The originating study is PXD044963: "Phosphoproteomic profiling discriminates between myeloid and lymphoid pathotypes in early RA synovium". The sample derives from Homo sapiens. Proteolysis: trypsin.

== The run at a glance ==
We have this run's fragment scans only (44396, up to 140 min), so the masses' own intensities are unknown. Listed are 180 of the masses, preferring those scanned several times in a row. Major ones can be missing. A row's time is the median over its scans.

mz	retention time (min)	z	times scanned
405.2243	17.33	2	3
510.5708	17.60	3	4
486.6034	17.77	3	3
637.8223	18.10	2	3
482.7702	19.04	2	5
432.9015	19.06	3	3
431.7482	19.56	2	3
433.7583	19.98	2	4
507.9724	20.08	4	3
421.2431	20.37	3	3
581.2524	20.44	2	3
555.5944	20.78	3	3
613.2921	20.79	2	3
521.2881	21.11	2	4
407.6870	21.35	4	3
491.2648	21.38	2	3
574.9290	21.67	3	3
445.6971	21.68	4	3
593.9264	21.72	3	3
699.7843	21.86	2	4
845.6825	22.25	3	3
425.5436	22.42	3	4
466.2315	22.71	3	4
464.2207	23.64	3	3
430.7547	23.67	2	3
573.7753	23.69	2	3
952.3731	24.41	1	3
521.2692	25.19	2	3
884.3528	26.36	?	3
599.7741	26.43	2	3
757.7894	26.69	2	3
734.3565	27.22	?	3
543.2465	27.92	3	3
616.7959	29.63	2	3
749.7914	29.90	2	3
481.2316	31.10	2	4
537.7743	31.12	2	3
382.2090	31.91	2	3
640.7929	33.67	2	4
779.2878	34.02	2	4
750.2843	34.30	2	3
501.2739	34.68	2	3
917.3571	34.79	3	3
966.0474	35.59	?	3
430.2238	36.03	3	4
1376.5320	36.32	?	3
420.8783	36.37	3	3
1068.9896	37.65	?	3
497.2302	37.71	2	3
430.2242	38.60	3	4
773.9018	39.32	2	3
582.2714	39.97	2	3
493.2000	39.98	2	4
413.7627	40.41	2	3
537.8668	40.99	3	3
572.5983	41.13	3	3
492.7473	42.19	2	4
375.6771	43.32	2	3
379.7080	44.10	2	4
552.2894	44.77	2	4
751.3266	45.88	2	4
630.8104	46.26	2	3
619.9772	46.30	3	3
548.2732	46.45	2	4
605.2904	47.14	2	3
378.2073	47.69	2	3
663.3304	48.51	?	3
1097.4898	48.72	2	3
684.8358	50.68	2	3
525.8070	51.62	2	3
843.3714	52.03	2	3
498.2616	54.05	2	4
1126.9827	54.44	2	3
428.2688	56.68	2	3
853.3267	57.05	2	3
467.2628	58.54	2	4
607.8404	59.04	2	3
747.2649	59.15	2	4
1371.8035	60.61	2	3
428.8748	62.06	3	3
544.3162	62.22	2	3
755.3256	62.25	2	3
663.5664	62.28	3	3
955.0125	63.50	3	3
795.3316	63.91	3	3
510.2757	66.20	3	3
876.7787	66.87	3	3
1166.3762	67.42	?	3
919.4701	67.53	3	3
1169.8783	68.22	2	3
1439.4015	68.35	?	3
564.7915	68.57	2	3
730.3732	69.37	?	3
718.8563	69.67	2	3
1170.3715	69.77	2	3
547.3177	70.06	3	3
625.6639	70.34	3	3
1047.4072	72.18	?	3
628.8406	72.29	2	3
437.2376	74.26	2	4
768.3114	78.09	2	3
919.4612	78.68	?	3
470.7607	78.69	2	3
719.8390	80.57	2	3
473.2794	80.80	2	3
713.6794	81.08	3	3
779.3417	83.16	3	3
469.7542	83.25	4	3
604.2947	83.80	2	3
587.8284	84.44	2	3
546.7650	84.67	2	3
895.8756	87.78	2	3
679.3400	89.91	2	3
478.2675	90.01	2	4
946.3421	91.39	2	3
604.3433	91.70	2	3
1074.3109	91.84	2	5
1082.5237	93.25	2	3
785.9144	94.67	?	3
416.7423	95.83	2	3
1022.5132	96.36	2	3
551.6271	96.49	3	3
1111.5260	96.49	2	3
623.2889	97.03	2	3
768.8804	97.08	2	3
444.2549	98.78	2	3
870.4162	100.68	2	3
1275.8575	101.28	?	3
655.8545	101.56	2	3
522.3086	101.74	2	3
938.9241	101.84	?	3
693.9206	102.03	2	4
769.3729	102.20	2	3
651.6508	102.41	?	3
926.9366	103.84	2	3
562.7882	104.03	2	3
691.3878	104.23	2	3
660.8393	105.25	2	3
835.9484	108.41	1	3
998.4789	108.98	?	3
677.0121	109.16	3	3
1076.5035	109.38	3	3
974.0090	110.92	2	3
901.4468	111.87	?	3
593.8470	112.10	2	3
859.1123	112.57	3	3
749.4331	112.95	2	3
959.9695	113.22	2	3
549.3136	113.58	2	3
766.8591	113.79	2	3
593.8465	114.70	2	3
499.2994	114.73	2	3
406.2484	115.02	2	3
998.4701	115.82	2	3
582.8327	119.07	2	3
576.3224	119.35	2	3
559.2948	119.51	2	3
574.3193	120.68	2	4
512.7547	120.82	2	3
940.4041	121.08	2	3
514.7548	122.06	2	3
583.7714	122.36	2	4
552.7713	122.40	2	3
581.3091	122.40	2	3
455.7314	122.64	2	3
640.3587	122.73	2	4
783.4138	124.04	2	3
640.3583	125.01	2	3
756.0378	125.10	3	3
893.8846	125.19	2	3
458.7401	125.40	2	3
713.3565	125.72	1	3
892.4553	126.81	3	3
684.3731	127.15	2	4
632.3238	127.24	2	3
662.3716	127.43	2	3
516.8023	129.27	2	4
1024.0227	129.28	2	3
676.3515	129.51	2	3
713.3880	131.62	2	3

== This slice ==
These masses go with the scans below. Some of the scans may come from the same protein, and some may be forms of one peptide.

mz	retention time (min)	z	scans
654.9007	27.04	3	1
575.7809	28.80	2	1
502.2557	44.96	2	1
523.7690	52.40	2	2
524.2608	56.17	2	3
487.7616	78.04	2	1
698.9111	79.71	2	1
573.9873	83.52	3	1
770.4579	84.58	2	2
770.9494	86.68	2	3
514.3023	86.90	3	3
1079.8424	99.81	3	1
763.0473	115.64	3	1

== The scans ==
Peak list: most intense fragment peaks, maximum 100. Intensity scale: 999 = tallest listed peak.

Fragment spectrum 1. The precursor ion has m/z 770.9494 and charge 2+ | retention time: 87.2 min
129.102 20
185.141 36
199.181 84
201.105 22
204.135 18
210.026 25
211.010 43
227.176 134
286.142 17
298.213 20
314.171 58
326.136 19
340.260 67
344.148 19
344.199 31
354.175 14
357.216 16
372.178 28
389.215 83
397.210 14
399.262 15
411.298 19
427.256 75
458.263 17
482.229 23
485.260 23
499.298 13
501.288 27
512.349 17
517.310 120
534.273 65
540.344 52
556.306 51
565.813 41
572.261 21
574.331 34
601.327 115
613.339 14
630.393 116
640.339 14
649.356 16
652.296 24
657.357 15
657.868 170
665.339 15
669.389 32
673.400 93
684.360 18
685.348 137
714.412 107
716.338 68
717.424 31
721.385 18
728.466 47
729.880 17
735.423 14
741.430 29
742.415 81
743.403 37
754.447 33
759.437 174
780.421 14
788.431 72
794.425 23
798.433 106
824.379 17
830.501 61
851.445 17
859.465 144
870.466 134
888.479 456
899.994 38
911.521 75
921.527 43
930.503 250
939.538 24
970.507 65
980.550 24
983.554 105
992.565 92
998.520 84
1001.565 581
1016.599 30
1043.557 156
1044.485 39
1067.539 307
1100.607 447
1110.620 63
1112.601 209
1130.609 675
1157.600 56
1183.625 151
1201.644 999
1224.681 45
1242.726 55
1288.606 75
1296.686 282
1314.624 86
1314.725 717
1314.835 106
Ions assigned: 204.14: y2 +GK; 389.22: y4 +GQ; 517.31: y5 +K; 630.39: y6 +L; 759.44: y7 +Q(+0.98); 888.48: y8 +E; 1001.57: y9 +L; 501.29: y9^2; 1130.61: y10 +E; 565.81: y10^2; 1201.64: y11 +A; 601.33: y11^2; 1314.73: y12 +L; 657.87: y12^2; 714.41: y13^2 +L; 227.18: b2 +IL; 340.26: b3 +L; 411.30: b4 +A; 540.34: b5 +E; 669.39: b12^2; 129.10: y1-H2O; 742.42: y7-NH3; 870.47: y8-H2O; 983.55: y9-H2O; 1112.60: y10-H2O; 1183.63: y11-H2O; 649.36: y12-NH3^2; 199.18: a2; 512.35: a5; 298.21: int(LLA); 314.17: int(LAE); 372.18: int(ELE); 427.26: int(LLAE); 485.26: int(LEQ(+0.98)L)
Likeliest peptide: ILLAELEQ(+0.98)LKGQGK
Estimated confidence: 99%

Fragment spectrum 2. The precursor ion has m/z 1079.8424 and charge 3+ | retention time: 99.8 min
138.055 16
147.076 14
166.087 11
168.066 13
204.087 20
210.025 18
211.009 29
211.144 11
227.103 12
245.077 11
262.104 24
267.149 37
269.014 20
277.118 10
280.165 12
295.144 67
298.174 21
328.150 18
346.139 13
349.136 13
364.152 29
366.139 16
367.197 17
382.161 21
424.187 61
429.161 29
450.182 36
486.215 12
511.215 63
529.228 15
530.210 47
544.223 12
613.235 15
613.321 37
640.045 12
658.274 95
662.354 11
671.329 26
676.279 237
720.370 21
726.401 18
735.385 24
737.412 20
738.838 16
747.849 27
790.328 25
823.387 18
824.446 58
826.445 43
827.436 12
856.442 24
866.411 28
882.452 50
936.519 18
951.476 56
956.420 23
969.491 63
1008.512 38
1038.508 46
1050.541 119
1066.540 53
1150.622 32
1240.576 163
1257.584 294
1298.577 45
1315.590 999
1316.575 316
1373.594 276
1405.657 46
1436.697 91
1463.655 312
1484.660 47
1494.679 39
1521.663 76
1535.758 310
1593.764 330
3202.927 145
Ions assigned: 147.08: y1 +Q; 262.10: y2 +D; 349.14: y3 +S; 450.18: y4 +T; 676.28: y6 +PE; 790.33: y7 +N; 486.22: b5; 882.45: b8 +K(+58.01)PL; 1066.54: b10 +PS; 1494.68: b14; 747.85: b14^2; 1593.76: b15 +V; 245.08: y2-NH3; 658.27: y6-H2O; 328.15: b6-NH3^2; 738.84: b14-H2O^2; 1436.70: b27-NH3^2
Likeliest peptide: SPSDVK(+58.01)PLPSPDTDVPLSSVEIENPETSDQ
Estimated confidence: 30%

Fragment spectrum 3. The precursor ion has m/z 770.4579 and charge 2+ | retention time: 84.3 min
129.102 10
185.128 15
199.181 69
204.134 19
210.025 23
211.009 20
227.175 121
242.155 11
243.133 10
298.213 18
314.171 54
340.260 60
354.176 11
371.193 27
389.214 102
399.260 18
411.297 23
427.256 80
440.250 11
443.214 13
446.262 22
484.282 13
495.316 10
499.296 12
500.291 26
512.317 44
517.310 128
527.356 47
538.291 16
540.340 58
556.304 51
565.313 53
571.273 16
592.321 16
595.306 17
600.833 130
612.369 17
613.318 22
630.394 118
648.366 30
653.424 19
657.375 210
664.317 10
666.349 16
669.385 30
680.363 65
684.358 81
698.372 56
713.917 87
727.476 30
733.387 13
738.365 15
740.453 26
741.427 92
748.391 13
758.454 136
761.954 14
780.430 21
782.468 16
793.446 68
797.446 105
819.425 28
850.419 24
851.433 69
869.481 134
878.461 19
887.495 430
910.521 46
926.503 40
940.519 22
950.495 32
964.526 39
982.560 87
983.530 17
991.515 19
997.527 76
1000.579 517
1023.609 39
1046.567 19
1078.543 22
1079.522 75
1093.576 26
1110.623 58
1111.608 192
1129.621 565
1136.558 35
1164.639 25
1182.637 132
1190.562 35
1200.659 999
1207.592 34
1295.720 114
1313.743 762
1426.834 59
Compared with scan 1, the neutral mass is about 0.98 Da lighter. Shared peaks include that scan's b2, b3, b4, b5, y2, y4, y5 and y6. Shifted by that mass, divided by the ion's charge: that scan's y7 to 758.45, y8 to 887.50, y9 to 1000.58, y10 to 1129.62, y10^2 to 565.31.
Ions assigned: 204.13: y2 +GK; 389.21: y4 +GQ; 517.31: y5 +K; 630.39: y6 +L; 758.45: y7 +Q; 887.50: y8 +E; 1000.58: y9 +L; 1129.62: y10 +E; 565.31: y10^2; 1200.66: y11 +A; 600.83: y11^2; 1313.74: y12 +L; 657.38: y12^2; 1426.83: y13 +L; 713.92: y13^2; 227.18: b2 +IL; 340.26: b3 +L; 411.30: b4 +A; 540.34: b5 +E; 653.42: b6 +L; 782.47: b7 +E; 910.52: b8 +Q; 1023.61: b9 +L; 129.10: y1-H2O; 741.43: y7-NH3; 869.48: y8-H2O; 982.56: y9-H2O; 1111.61: y10-H2O; 556.30: y10-H2O^2; 592.32: y11-NH3^2; 648.37: y12-H2O^2; 199.18: a2; 185.13: int(LA); 243.13: int(EL); 298.21: int(LLA); 314.17: int(LAE); 371.19: int(LEQ); 427.26: int(LLAE); 443.21: int(AELE)
Likeliest peptide: ILLAELEQLKGQGK
Estimated confidence: 99%

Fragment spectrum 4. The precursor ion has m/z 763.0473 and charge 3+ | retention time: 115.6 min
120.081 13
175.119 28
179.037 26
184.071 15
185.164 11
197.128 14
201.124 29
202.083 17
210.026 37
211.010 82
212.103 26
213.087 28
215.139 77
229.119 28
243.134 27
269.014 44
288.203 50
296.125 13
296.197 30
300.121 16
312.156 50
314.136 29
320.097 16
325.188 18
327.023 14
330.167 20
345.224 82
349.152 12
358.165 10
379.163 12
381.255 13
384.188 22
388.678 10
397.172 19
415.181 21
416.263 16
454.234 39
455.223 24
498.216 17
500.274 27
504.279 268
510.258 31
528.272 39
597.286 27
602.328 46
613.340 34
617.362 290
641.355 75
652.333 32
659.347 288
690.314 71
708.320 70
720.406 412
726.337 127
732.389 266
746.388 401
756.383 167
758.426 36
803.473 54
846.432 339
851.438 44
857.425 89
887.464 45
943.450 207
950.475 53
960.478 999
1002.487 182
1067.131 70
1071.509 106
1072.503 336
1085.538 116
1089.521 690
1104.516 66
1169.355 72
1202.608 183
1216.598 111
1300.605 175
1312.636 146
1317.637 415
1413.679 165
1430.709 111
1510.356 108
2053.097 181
Ions assigned: 175.12: y1 +R; 288.20: y2 +L; 504.28: y4 +SE; 617.36: y5 +I; 732.39: y6 +D; 846.43: y7 +N; 960.48: y8 +N; 1089.52: y9 +Q(+0.98); 1202.61: y10 +L; 1317.64: y11 +D; 1430.71: y12 +L; 243.13: b2 +EI; 330.17: b3 +S; 857.43: b8; 1085.54: b10 +LD; 943.45: y8-NH3; 1071.51: y9-H2O; 1072.50: y9-NH3; 1300.61: y11-NH3; 1413.68: y12-NH3; 312.16: b3-H2O; 726.34: b7-H2O; 215.14: a2; 201.12: int(IS); 213.09: int(PD); 229.12: int(LD); 296.13: int(PDT-H2O); 300.12: int(SPD); 314.14: int(PDT); 415.18: int(PDTT); 641.36: int(PDTTLL)
Likeliest peptide: EISPDTTLLDLQ(+0.98)NNDISELR
Estimated confidence: 98%

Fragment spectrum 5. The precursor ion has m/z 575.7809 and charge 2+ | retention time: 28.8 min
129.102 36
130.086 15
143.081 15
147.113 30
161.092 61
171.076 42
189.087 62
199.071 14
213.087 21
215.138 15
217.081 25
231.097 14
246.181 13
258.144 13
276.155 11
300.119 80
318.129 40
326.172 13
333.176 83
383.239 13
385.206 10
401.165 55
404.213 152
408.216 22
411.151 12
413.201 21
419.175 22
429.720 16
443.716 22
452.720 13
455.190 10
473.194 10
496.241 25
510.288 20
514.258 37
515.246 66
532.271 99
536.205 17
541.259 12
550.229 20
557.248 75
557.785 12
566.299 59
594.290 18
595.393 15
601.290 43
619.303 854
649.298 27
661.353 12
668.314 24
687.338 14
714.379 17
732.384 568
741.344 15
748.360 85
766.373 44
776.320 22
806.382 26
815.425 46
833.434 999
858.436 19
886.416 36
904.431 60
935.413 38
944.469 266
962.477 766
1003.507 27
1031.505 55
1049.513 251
Ions assigned: 147.11: y1 +K; 276.16: y2 +Q(+0.98); 333.18: y3 +G; 404.21: y4 +A; 732.38: y7 +LSQ; 833.43: y8 +T; 962.48: y9 +E; 1049.51: y10 +S; 189.09: b2 +TS; 318.13: b3 +E; 419.18: b4 +T; 129.10: y1-H2O; 130.09: y1-NH3; 258.14: y2-H2O; 515.25: y5-NH3; 714.38: y7-H2O; 815.43: y8-H2O; 408.22: y8-H2O^2; 944.47: y9-H2O; 1031.51: y10-H2O; 171.08: b2-H2O; 300.12: b3-H2O; 401.17: b4-H2O; 161.09: a2; 199.07: int(SE-H2O); 213.09: int(ET-H2O); 215.14: int(TL); 217.08: int(SE); 231.10: int(ET)
Likeliest peptide: TSETLSQAGQ(+0.98)K
Estimated confidence: 99%

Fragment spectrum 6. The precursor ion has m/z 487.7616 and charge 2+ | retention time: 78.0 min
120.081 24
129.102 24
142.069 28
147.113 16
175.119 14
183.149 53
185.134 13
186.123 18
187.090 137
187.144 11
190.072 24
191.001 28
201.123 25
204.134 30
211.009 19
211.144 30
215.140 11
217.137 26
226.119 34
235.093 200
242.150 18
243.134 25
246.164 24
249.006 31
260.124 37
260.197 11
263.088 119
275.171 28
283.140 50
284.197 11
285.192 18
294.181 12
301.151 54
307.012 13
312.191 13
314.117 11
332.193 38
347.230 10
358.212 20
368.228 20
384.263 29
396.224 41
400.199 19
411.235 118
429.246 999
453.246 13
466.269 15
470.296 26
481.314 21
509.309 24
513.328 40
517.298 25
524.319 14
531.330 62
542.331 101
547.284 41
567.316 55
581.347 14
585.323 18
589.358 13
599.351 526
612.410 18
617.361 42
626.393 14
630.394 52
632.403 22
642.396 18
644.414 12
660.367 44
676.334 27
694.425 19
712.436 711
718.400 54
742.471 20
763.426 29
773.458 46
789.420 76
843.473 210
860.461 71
Ions assigned: 147.11: y1 +K; 204.13: y2 +G; 275.17: y3 +A; 332.19: y4 +G; 429.25: y5 +P; 542.33: y6 +L; 599.35: y7 +G; 712.44: y8 +I; 843.47: y9 +M; 263.09: b2 +MM; 129.10: y1-H2O; 186.12: y2-H2O; 235.09: a2; 183.15: int(LP-CO); 211.14: int(LP); 226.12: int(PGA); 283.14: int(PGAG); 284.20: int(IGL)
Likeliest peptide: MMIGLPGAGK
Estimated confidence: 99%

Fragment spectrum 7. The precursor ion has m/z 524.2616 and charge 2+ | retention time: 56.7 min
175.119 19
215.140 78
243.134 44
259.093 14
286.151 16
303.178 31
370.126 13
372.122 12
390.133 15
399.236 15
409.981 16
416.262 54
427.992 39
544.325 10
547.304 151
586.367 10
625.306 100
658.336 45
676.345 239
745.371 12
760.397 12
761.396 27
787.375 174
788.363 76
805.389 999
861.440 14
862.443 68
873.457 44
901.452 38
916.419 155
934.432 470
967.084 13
Ions assigned: 175.12: y1 +R; 303.18: y2 +Q; 416.26: y3 +L; 547.30: y4 +M; 676.35: y5 +E; 805.39: y6 +E; 934.43: y7 +Q(+0.98); 243.13: b2 +LQ(+0.98); 286.15: y2-NH3; 399.24: y3-NH3; 658.34: y5-H2O; 787.38: y6-H2O; 788.36: y6-NH3; 916.42: y7-H2O; 215.14: a2; 259.09: int(Q(+0.98)E); 372.12: int(EEM-H2O); 390.13: int(EEM)
Likeliest peptide: LQ(+0.98)EEMLQR
Estimated confidence: 99%

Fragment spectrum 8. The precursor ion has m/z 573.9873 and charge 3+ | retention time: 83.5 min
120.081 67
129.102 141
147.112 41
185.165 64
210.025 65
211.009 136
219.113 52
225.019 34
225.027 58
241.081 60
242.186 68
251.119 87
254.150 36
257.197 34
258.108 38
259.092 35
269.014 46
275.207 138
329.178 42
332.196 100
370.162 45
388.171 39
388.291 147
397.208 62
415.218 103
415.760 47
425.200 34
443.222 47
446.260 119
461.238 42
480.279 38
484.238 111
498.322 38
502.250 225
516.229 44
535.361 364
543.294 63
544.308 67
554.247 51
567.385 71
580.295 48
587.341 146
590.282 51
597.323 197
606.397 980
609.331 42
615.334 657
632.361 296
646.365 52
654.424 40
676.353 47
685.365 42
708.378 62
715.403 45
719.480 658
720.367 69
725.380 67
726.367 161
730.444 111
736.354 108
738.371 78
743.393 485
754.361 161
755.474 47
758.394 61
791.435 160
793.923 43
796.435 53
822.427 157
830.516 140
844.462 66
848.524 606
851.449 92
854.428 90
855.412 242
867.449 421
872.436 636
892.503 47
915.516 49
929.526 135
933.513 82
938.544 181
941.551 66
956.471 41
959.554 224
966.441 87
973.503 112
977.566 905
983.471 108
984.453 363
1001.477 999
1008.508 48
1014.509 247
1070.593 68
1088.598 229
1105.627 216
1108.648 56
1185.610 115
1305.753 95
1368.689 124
Ions assigned: 147.11: y1 +K; 275.21: y2 +K; 388.29: y3 +L; 535.36: y4 +F; 606.40: y5 +A; 719.48: y6 +I; 848.52: y7 +E; 977.57: y8 +E; 1105.63: y9 +Q; 415.22: b3 +K(+58.01)VE; 502.25: b4 +S; 615.33: b5 +L; 743.39: b6 +Q; 872.44: b7 +E; 1001.48: b8 +E; 129.10: y1-H2O; 257.20: y2-H2O; 830.52: y7-H2O; 415.76: y7-H2O^2; 959.55: y8-H2O; 480.28: y8-H2O^2; 1088.60: y9-NH3; 544.31: y9-H2O^2; 397.21: b3-H2O; 484.24: b4-H2O; 597.32: b5-H2O; 725.38: b6-H2O; 726.37: b6-NH3; 854.43: b7-H2O; 855.41: b7-NH3; 983.47: b8-H2O; 984.45: b8-NH3; 587.34: a5; 219.11: int(AF); 241.08: int(EE-H2O); 242.19: int(LK); 258.11: int(QE); 259.09: int(EE); 332.20: int(IAF); 461.24: int(EIAF); 120.08: imm F
Likeliest peptide: K(+58.01)VESLQEEIAFLKK
Estimated confidence: 40%

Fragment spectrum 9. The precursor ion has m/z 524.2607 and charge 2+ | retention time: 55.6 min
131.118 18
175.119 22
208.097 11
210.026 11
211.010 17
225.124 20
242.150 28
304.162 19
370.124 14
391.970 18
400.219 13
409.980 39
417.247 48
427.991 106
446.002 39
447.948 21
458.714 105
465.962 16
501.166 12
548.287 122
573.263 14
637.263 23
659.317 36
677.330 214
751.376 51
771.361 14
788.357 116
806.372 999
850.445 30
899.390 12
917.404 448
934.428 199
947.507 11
Ions assigned: 175.12: y1 +R; 304.16: y2 +Q(+0.98); 417.25: y3 +L; 548.29: y4 +M; 677.33: y5 +E; 806.37: y6 +E; 934.43: y7 +Q; 242.15: b2 +LQ; 400.22: y3-NH3; 659.32: y5-H2O; 788.36: y6-H2O; 917.40: y7-NH3; 458.71: y7-H2O^2; 225.12: b2-NH3
Likeliest peptide: LQEEMLQ(+0.98)R
Estimated confidence: 99%

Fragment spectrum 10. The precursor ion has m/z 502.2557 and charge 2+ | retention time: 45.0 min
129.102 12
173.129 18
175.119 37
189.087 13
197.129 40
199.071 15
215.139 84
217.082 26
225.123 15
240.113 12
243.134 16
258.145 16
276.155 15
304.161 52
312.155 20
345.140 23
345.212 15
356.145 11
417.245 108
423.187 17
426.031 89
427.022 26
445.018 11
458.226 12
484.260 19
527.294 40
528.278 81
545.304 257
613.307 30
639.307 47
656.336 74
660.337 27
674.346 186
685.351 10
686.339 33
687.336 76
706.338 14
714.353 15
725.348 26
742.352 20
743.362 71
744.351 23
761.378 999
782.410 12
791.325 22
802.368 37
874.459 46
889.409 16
Ions assigned: 175.12: y1 +R; 304.16: y2 +Q(+0.98); 417.25: y3 +I; 545.30: y4 +Q; 674.35: y5 +E; 761.38: y6 +S; 874.46: y7 +L; 243.13: b2 +EL; 527.29: y4-H2O; 528.28: y4-NH3; 656.34: y5-H2O; 743.36: y6-H2O; 744.35: y6-NH3; 225.12: b2-H2O; 312.16: b3-H2O; 215.14: a2; 189.09: int(SE-CO); 199.07: int(SE-H2O); 217.08: int(SE); 345.14: int(SEQ); 458.23: int(LSEQ)
Likeliest peptide: ELSEQIQ(+0.98)R
Estimated confidence: 99%

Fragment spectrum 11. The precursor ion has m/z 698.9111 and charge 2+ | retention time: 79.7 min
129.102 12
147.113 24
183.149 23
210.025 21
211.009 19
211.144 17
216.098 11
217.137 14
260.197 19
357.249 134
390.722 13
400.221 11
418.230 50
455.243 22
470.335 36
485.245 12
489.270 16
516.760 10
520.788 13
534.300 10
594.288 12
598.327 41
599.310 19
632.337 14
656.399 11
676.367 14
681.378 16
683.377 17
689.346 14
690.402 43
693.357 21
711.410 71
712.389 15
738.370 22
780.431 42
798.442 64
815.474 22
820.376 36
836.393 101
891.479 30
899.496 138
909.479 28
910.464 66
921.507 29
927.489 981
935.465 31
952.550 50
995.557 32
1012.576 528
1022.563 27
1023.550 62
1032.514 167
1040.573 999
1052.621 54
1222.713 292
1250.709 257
Ions assigned: 147.11: y1 +K; 260.20: y2 +I; 357.25: y3 +P; 470.34: y4 +L; 485.25: b4; 598.33: b5 +I; 711.41: b6 +L; 798.44: b7 +S; 927.49: b8 +Q(+0.98); 1040.57: b9 +L; 520.79: b9^2; 1250.71: b11 +PI; 129.10: y1-H2O; 1222.71: y11-H2O; 780.43: b7-H2O; 390.72: b7-H2O^2; 909.48: b8-H2O; 910.46: b8-NH3; 455.24: b8-H2O^2; 1022.56: b9-H2O; 1023.55: b9-NH3; 899.50: a8; 1012.58: a9; 690.40: precursor-NH3^2; 183.15: int(LP-CO); 211.14: int(LP)
Likeliest peptide: RAQEILSQ(+0.98)LPIK
Estimated confidence: 99%

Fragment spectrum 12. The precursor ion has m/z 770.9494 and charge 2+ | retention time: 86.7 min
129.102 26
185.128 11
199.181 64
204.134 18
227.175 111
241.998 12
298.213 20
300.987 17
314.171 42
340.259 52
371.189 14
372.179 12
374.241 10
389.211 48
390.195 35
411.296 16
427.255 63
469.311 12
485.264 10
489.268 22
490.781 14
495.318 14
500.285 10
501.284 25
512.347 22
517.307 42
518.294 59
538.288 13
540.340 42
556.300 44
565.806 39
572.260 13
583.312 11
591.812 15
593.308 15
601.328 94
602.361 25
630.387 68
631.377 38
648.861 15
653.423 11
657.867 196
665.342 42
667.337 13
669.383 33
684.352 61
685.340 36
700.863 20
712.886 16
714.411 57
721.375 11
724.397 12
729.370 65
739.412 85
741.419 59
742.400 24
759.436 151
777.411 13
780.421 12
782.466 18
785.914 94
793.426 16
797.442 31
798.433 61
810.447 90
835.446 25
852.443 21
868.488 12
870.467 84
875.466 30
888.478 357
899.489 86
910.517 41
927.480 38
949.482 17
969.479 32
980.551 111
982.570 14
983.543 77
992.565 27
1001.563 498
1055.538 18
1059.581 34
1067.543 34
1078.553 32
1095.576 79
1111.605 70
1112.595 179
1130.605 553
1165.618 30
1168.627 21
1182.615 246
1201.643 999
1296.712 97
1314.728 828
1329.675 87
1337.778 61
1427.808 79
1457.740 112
Same precursor as scan 1. A modification may sit on another residue here, which would move the fragments between the two sites. Recurring here: that scan's y9^2, y10, y10^2, y11, y11^2, y12, y12^2 and y13^2.
Ions assigned: 204.13: y2 +GK; 390.20: y4 +GQ(+0.98); 518.29: y5 +K; 631.38: y6 +L; 759.44: y7 +Q; 888.48: y8 +E; 1001.56: y9 +L; 501.28: y9^2; 1130.61: y10 +E; 565.81: y10^2; 1201.64: y11 +A; 601.33: y11^2; 1314.73: y12 +L; 657.87: y12^2; 1427.81: y13 +L; 714.41: y13^2; 227.18: b2 +IL; 340.26: b3 +L; 411.30: b4 +A; 540.34: b5 +E; 653.42: b6 +L; 782.47: b7 +E; 910.52: b8 +Q; 1337.78: b12; 669.38: b12^2; 129.10: y1-H2O; 870.47: y8-H2O; 1112.60: y10-H2O; 1296.71: y12-H2O; 648.86: y12-H2O^2; 199.18: a2; 512.35: a5; 185.13: int(LA); 298.21: int(LLA); 314.17: int(LAE); 372.18: int(ELE); 427.26: int(LLAE)
Likeliest peptide: ILLAELEQLKGQ(+0.98)GK
Estimated confidence: 75%
Could also be: ILLAELEQ(+0.98)LKGQGK (20%)

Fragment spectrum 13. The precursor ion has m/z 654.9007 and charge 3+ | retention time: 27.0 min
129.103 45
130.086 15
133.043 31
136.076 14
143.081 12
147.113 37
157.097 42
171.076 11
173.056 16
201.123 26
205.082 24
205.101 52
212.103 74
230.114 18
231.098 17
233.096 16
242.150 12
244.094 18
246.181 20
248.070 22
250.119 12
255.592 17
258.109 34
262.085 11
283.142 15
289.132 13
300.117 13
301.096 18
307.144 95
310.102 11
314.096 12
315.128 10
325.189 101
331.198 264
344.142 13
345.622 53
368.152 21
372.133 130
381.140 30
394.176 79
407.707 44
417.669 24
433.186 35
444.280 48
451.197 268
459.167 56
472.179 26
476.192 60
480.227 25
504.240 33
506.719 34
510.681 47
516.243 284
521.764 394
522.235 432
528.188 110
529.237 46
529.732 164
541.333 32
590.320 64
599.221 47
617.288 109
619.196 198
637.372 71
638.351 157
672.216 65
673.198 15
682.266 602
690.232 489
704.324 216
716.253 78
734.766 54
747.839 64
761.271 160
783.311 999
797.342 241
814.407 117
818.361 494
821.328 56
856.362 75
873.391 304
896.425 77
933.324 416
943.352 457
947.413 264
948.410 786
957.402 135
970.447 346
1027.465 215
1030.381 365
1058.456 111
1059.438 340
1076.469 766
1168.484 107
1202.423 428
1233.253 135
Ions assigned: 147.11: y1 +K; 307.14: y2 +C(+57.02); 394.18: y3 +S; 451.20: y4 +G; 522.24: y5 +A; 682.27: y6 +C(+57.02); 783.31: y7 +T; 943.35: y8 +C(+57.02); 472.18: y8^2; 1030.38: y9 +S; 1202.42: y11 +GD; 212.10: b2 +PN; 372.13: b3 +C(+57.02); 459.17: b4 +S; 619.20: b5 +C(+57.02); 690.23: b6 +A; 761.27: b7 +A; 933.32: b9 +GD; 129.10: y1-H2O; 130.09: y1-NH3; 289.13: y2-H2O; 433.19: y4-H2O; 672.22: b6-H2O; 344.14: a3; 143.08: int(AA); 173.06: int(GD); 244.09: int(AGD); 248.07: int(C(+57.02)S); 262.09: int(C(+57.02)T); 315.13: int(AAGD); 133.04: imm C(cam)
Likeliest peptide: PNC(+57.02)SC(+57.02)AAGDSC(+57.02)TC(+57.02)AGSC(+57.02)K
Estimated confidence: 99%

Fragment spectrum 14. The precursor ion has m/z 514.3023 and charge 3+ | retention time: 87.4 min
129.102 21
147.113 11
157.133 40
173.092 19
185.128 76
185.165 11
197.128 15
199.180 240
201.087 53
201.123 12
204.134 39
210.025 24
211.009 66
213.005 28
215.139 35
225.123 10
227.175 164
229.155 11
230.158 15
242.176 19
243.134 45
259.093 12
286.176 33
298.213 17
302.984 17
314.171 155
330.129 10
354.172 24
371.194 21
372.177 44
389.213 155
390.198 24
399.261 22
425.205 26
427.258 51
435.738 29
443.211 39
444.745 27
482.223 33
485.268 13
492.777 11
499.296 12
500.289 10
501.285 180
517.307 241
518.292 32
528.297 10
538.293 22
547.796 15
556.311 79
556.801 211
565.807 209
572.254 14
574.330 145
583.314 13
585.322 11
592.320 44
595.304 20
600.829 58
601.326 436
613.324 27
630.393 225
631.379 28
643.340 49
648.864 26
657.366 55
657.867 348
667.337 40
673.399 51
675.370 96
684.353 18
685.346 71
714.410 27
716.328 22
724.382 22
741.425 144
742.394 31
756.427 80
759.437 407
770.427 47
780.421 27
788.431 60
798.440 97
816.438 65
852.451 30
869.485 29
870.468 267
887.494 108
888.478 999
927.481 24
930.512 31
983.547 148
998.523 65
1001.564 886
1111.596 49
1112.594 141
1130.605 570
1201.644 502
Same neutral mass as scan 1, at another charge and at about the same time. Recurring here: that scan's y9, y9^2, y10, y10^2, y11, y11^2, y12^2 and y13^2.
Ions assigned: 147.11: y1 +K; 204.13: y2 +G; 389.21: y4 +GQ; 517.31: y5 +K; 630.39: y6 +L; 759.44: y7 +Q(+0.98); 888.48: y8 +E; 444.75: y8^2; 1001.56: y9 +L; 501.29: y9^2; 1130.61: y10 +E; 565.81: y10^2; 1201.64: y11 +A; 601.33: y11^2; 657.87: y12^2 +L; 714.41: y13^2 +L; 227.18: b2 +IL; 129.10: y1-H2O; 870.47: y8-H2O; 435.74: y8-H2O^2; 983.55: y9-H2O; 1112.59: y10-H2O; 556.80: y10-H2O^2; 592.32: y11-H2O^2; 648.86: y12-H2O^2; 199.18: a2; 157.13: int(LA-CO); 173.09: int(AE-CO); 185.13: int(LA); 201.09: int(AE); 215.14: int(EL-CO); 225.12: int(EL-H2O); 243.13: int(EL); 259.09: int(EQ(+0.98)); 298.21: int(LLA); 314.17: int(LAE); 372.18: int(ELE); 427.26: int(LLAE); 443.21: int(AELE)
Likeliest peptide: ILLAELEQ(+0.98)LKGQGK
Estimated confidence: 99%

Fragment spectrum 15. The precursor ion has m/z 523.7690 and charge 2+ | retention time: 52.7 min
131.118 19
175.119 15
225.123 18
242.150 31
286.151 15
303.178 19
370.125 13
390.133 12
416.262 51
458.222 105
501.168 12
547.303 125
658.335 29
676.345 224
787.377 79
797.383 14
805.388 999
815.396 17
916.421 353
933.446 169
Compared with scan 9, the neutral mass is about 0.98 Da lighter. Shared peaks include scan 9's b2 and y1. Shifted by that mass: scan 9's y2 to 303.18, y3 to 416.26, y4 to 547.30, y5 to 676.35, y6 to 805.39.
Ions assigned: 175.12: y1 +R; 303.18: y2 +Q; 416.26: y3 +L; 547.30: y4 +M; 676.35: y5 +E; 805.39: y6 +E; 933.45: y7 +Q; 242.15: b2 +LQ; 286.15: y2-NH3; 658.34: y5-H2O; 787.38: y6-H2O; 916.42: y7-NH3; 458.22: y7-H2O^2; 225.12: b2-NH3; 390.13: int(EEM)
Likeliest peptide: LQEEMLQR
Estimated confidence: 99%

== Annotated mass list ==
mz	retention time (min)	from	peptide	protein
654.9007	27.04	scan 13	PNC(+57.02)SC(+57.02)AAGDSC(+57.02)TC(+57.02)AGSC(+57.02)K	MT2A
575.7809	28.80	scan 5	TSETLSQAGQ(+0.98)K	TPD52
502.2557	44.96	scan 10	ELSEQIQ(+0.98)R	EZR
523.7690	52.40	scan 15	LQEEMLQR	VIM
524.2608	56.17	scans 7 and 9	LQ(+0.98)EEMLQR	VIM
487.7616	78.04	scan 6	MMIGLPGAGK	HNRNPU
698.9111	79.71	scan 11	RAQEILSQ(+0.98)LPIK	GLRX
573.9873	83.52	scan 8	K(+58.01)VESLQEEIAFLKK (only a guess)	VIM, if the peptide is right
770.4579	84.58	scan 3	ILLAELEQLKGQGK	VIM
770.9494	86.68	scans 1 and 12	ILLAELEQ(+0.98)LKGQGK	VIM
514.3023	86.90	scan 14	ILLAELEQ(+0.98)LKGQGK	VIM
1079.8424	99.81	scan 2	SPSDVK(+58.01)PLPSPDTDVPLSSVEIENPETSDQ (only a guess)	GYPA, if the peptide is right
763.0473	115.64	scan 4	EISPDTTLLDLQ(+0.98)NNDISELR	BGN

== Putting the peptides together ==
- Scans 1, 3, 7, 9, 12, 14 and 15: 2 peptides of Vimentin (VIM, P08670). These scans cover residues 130-143 and 189-196 of its 466 residues. Scan 8 may belong here too.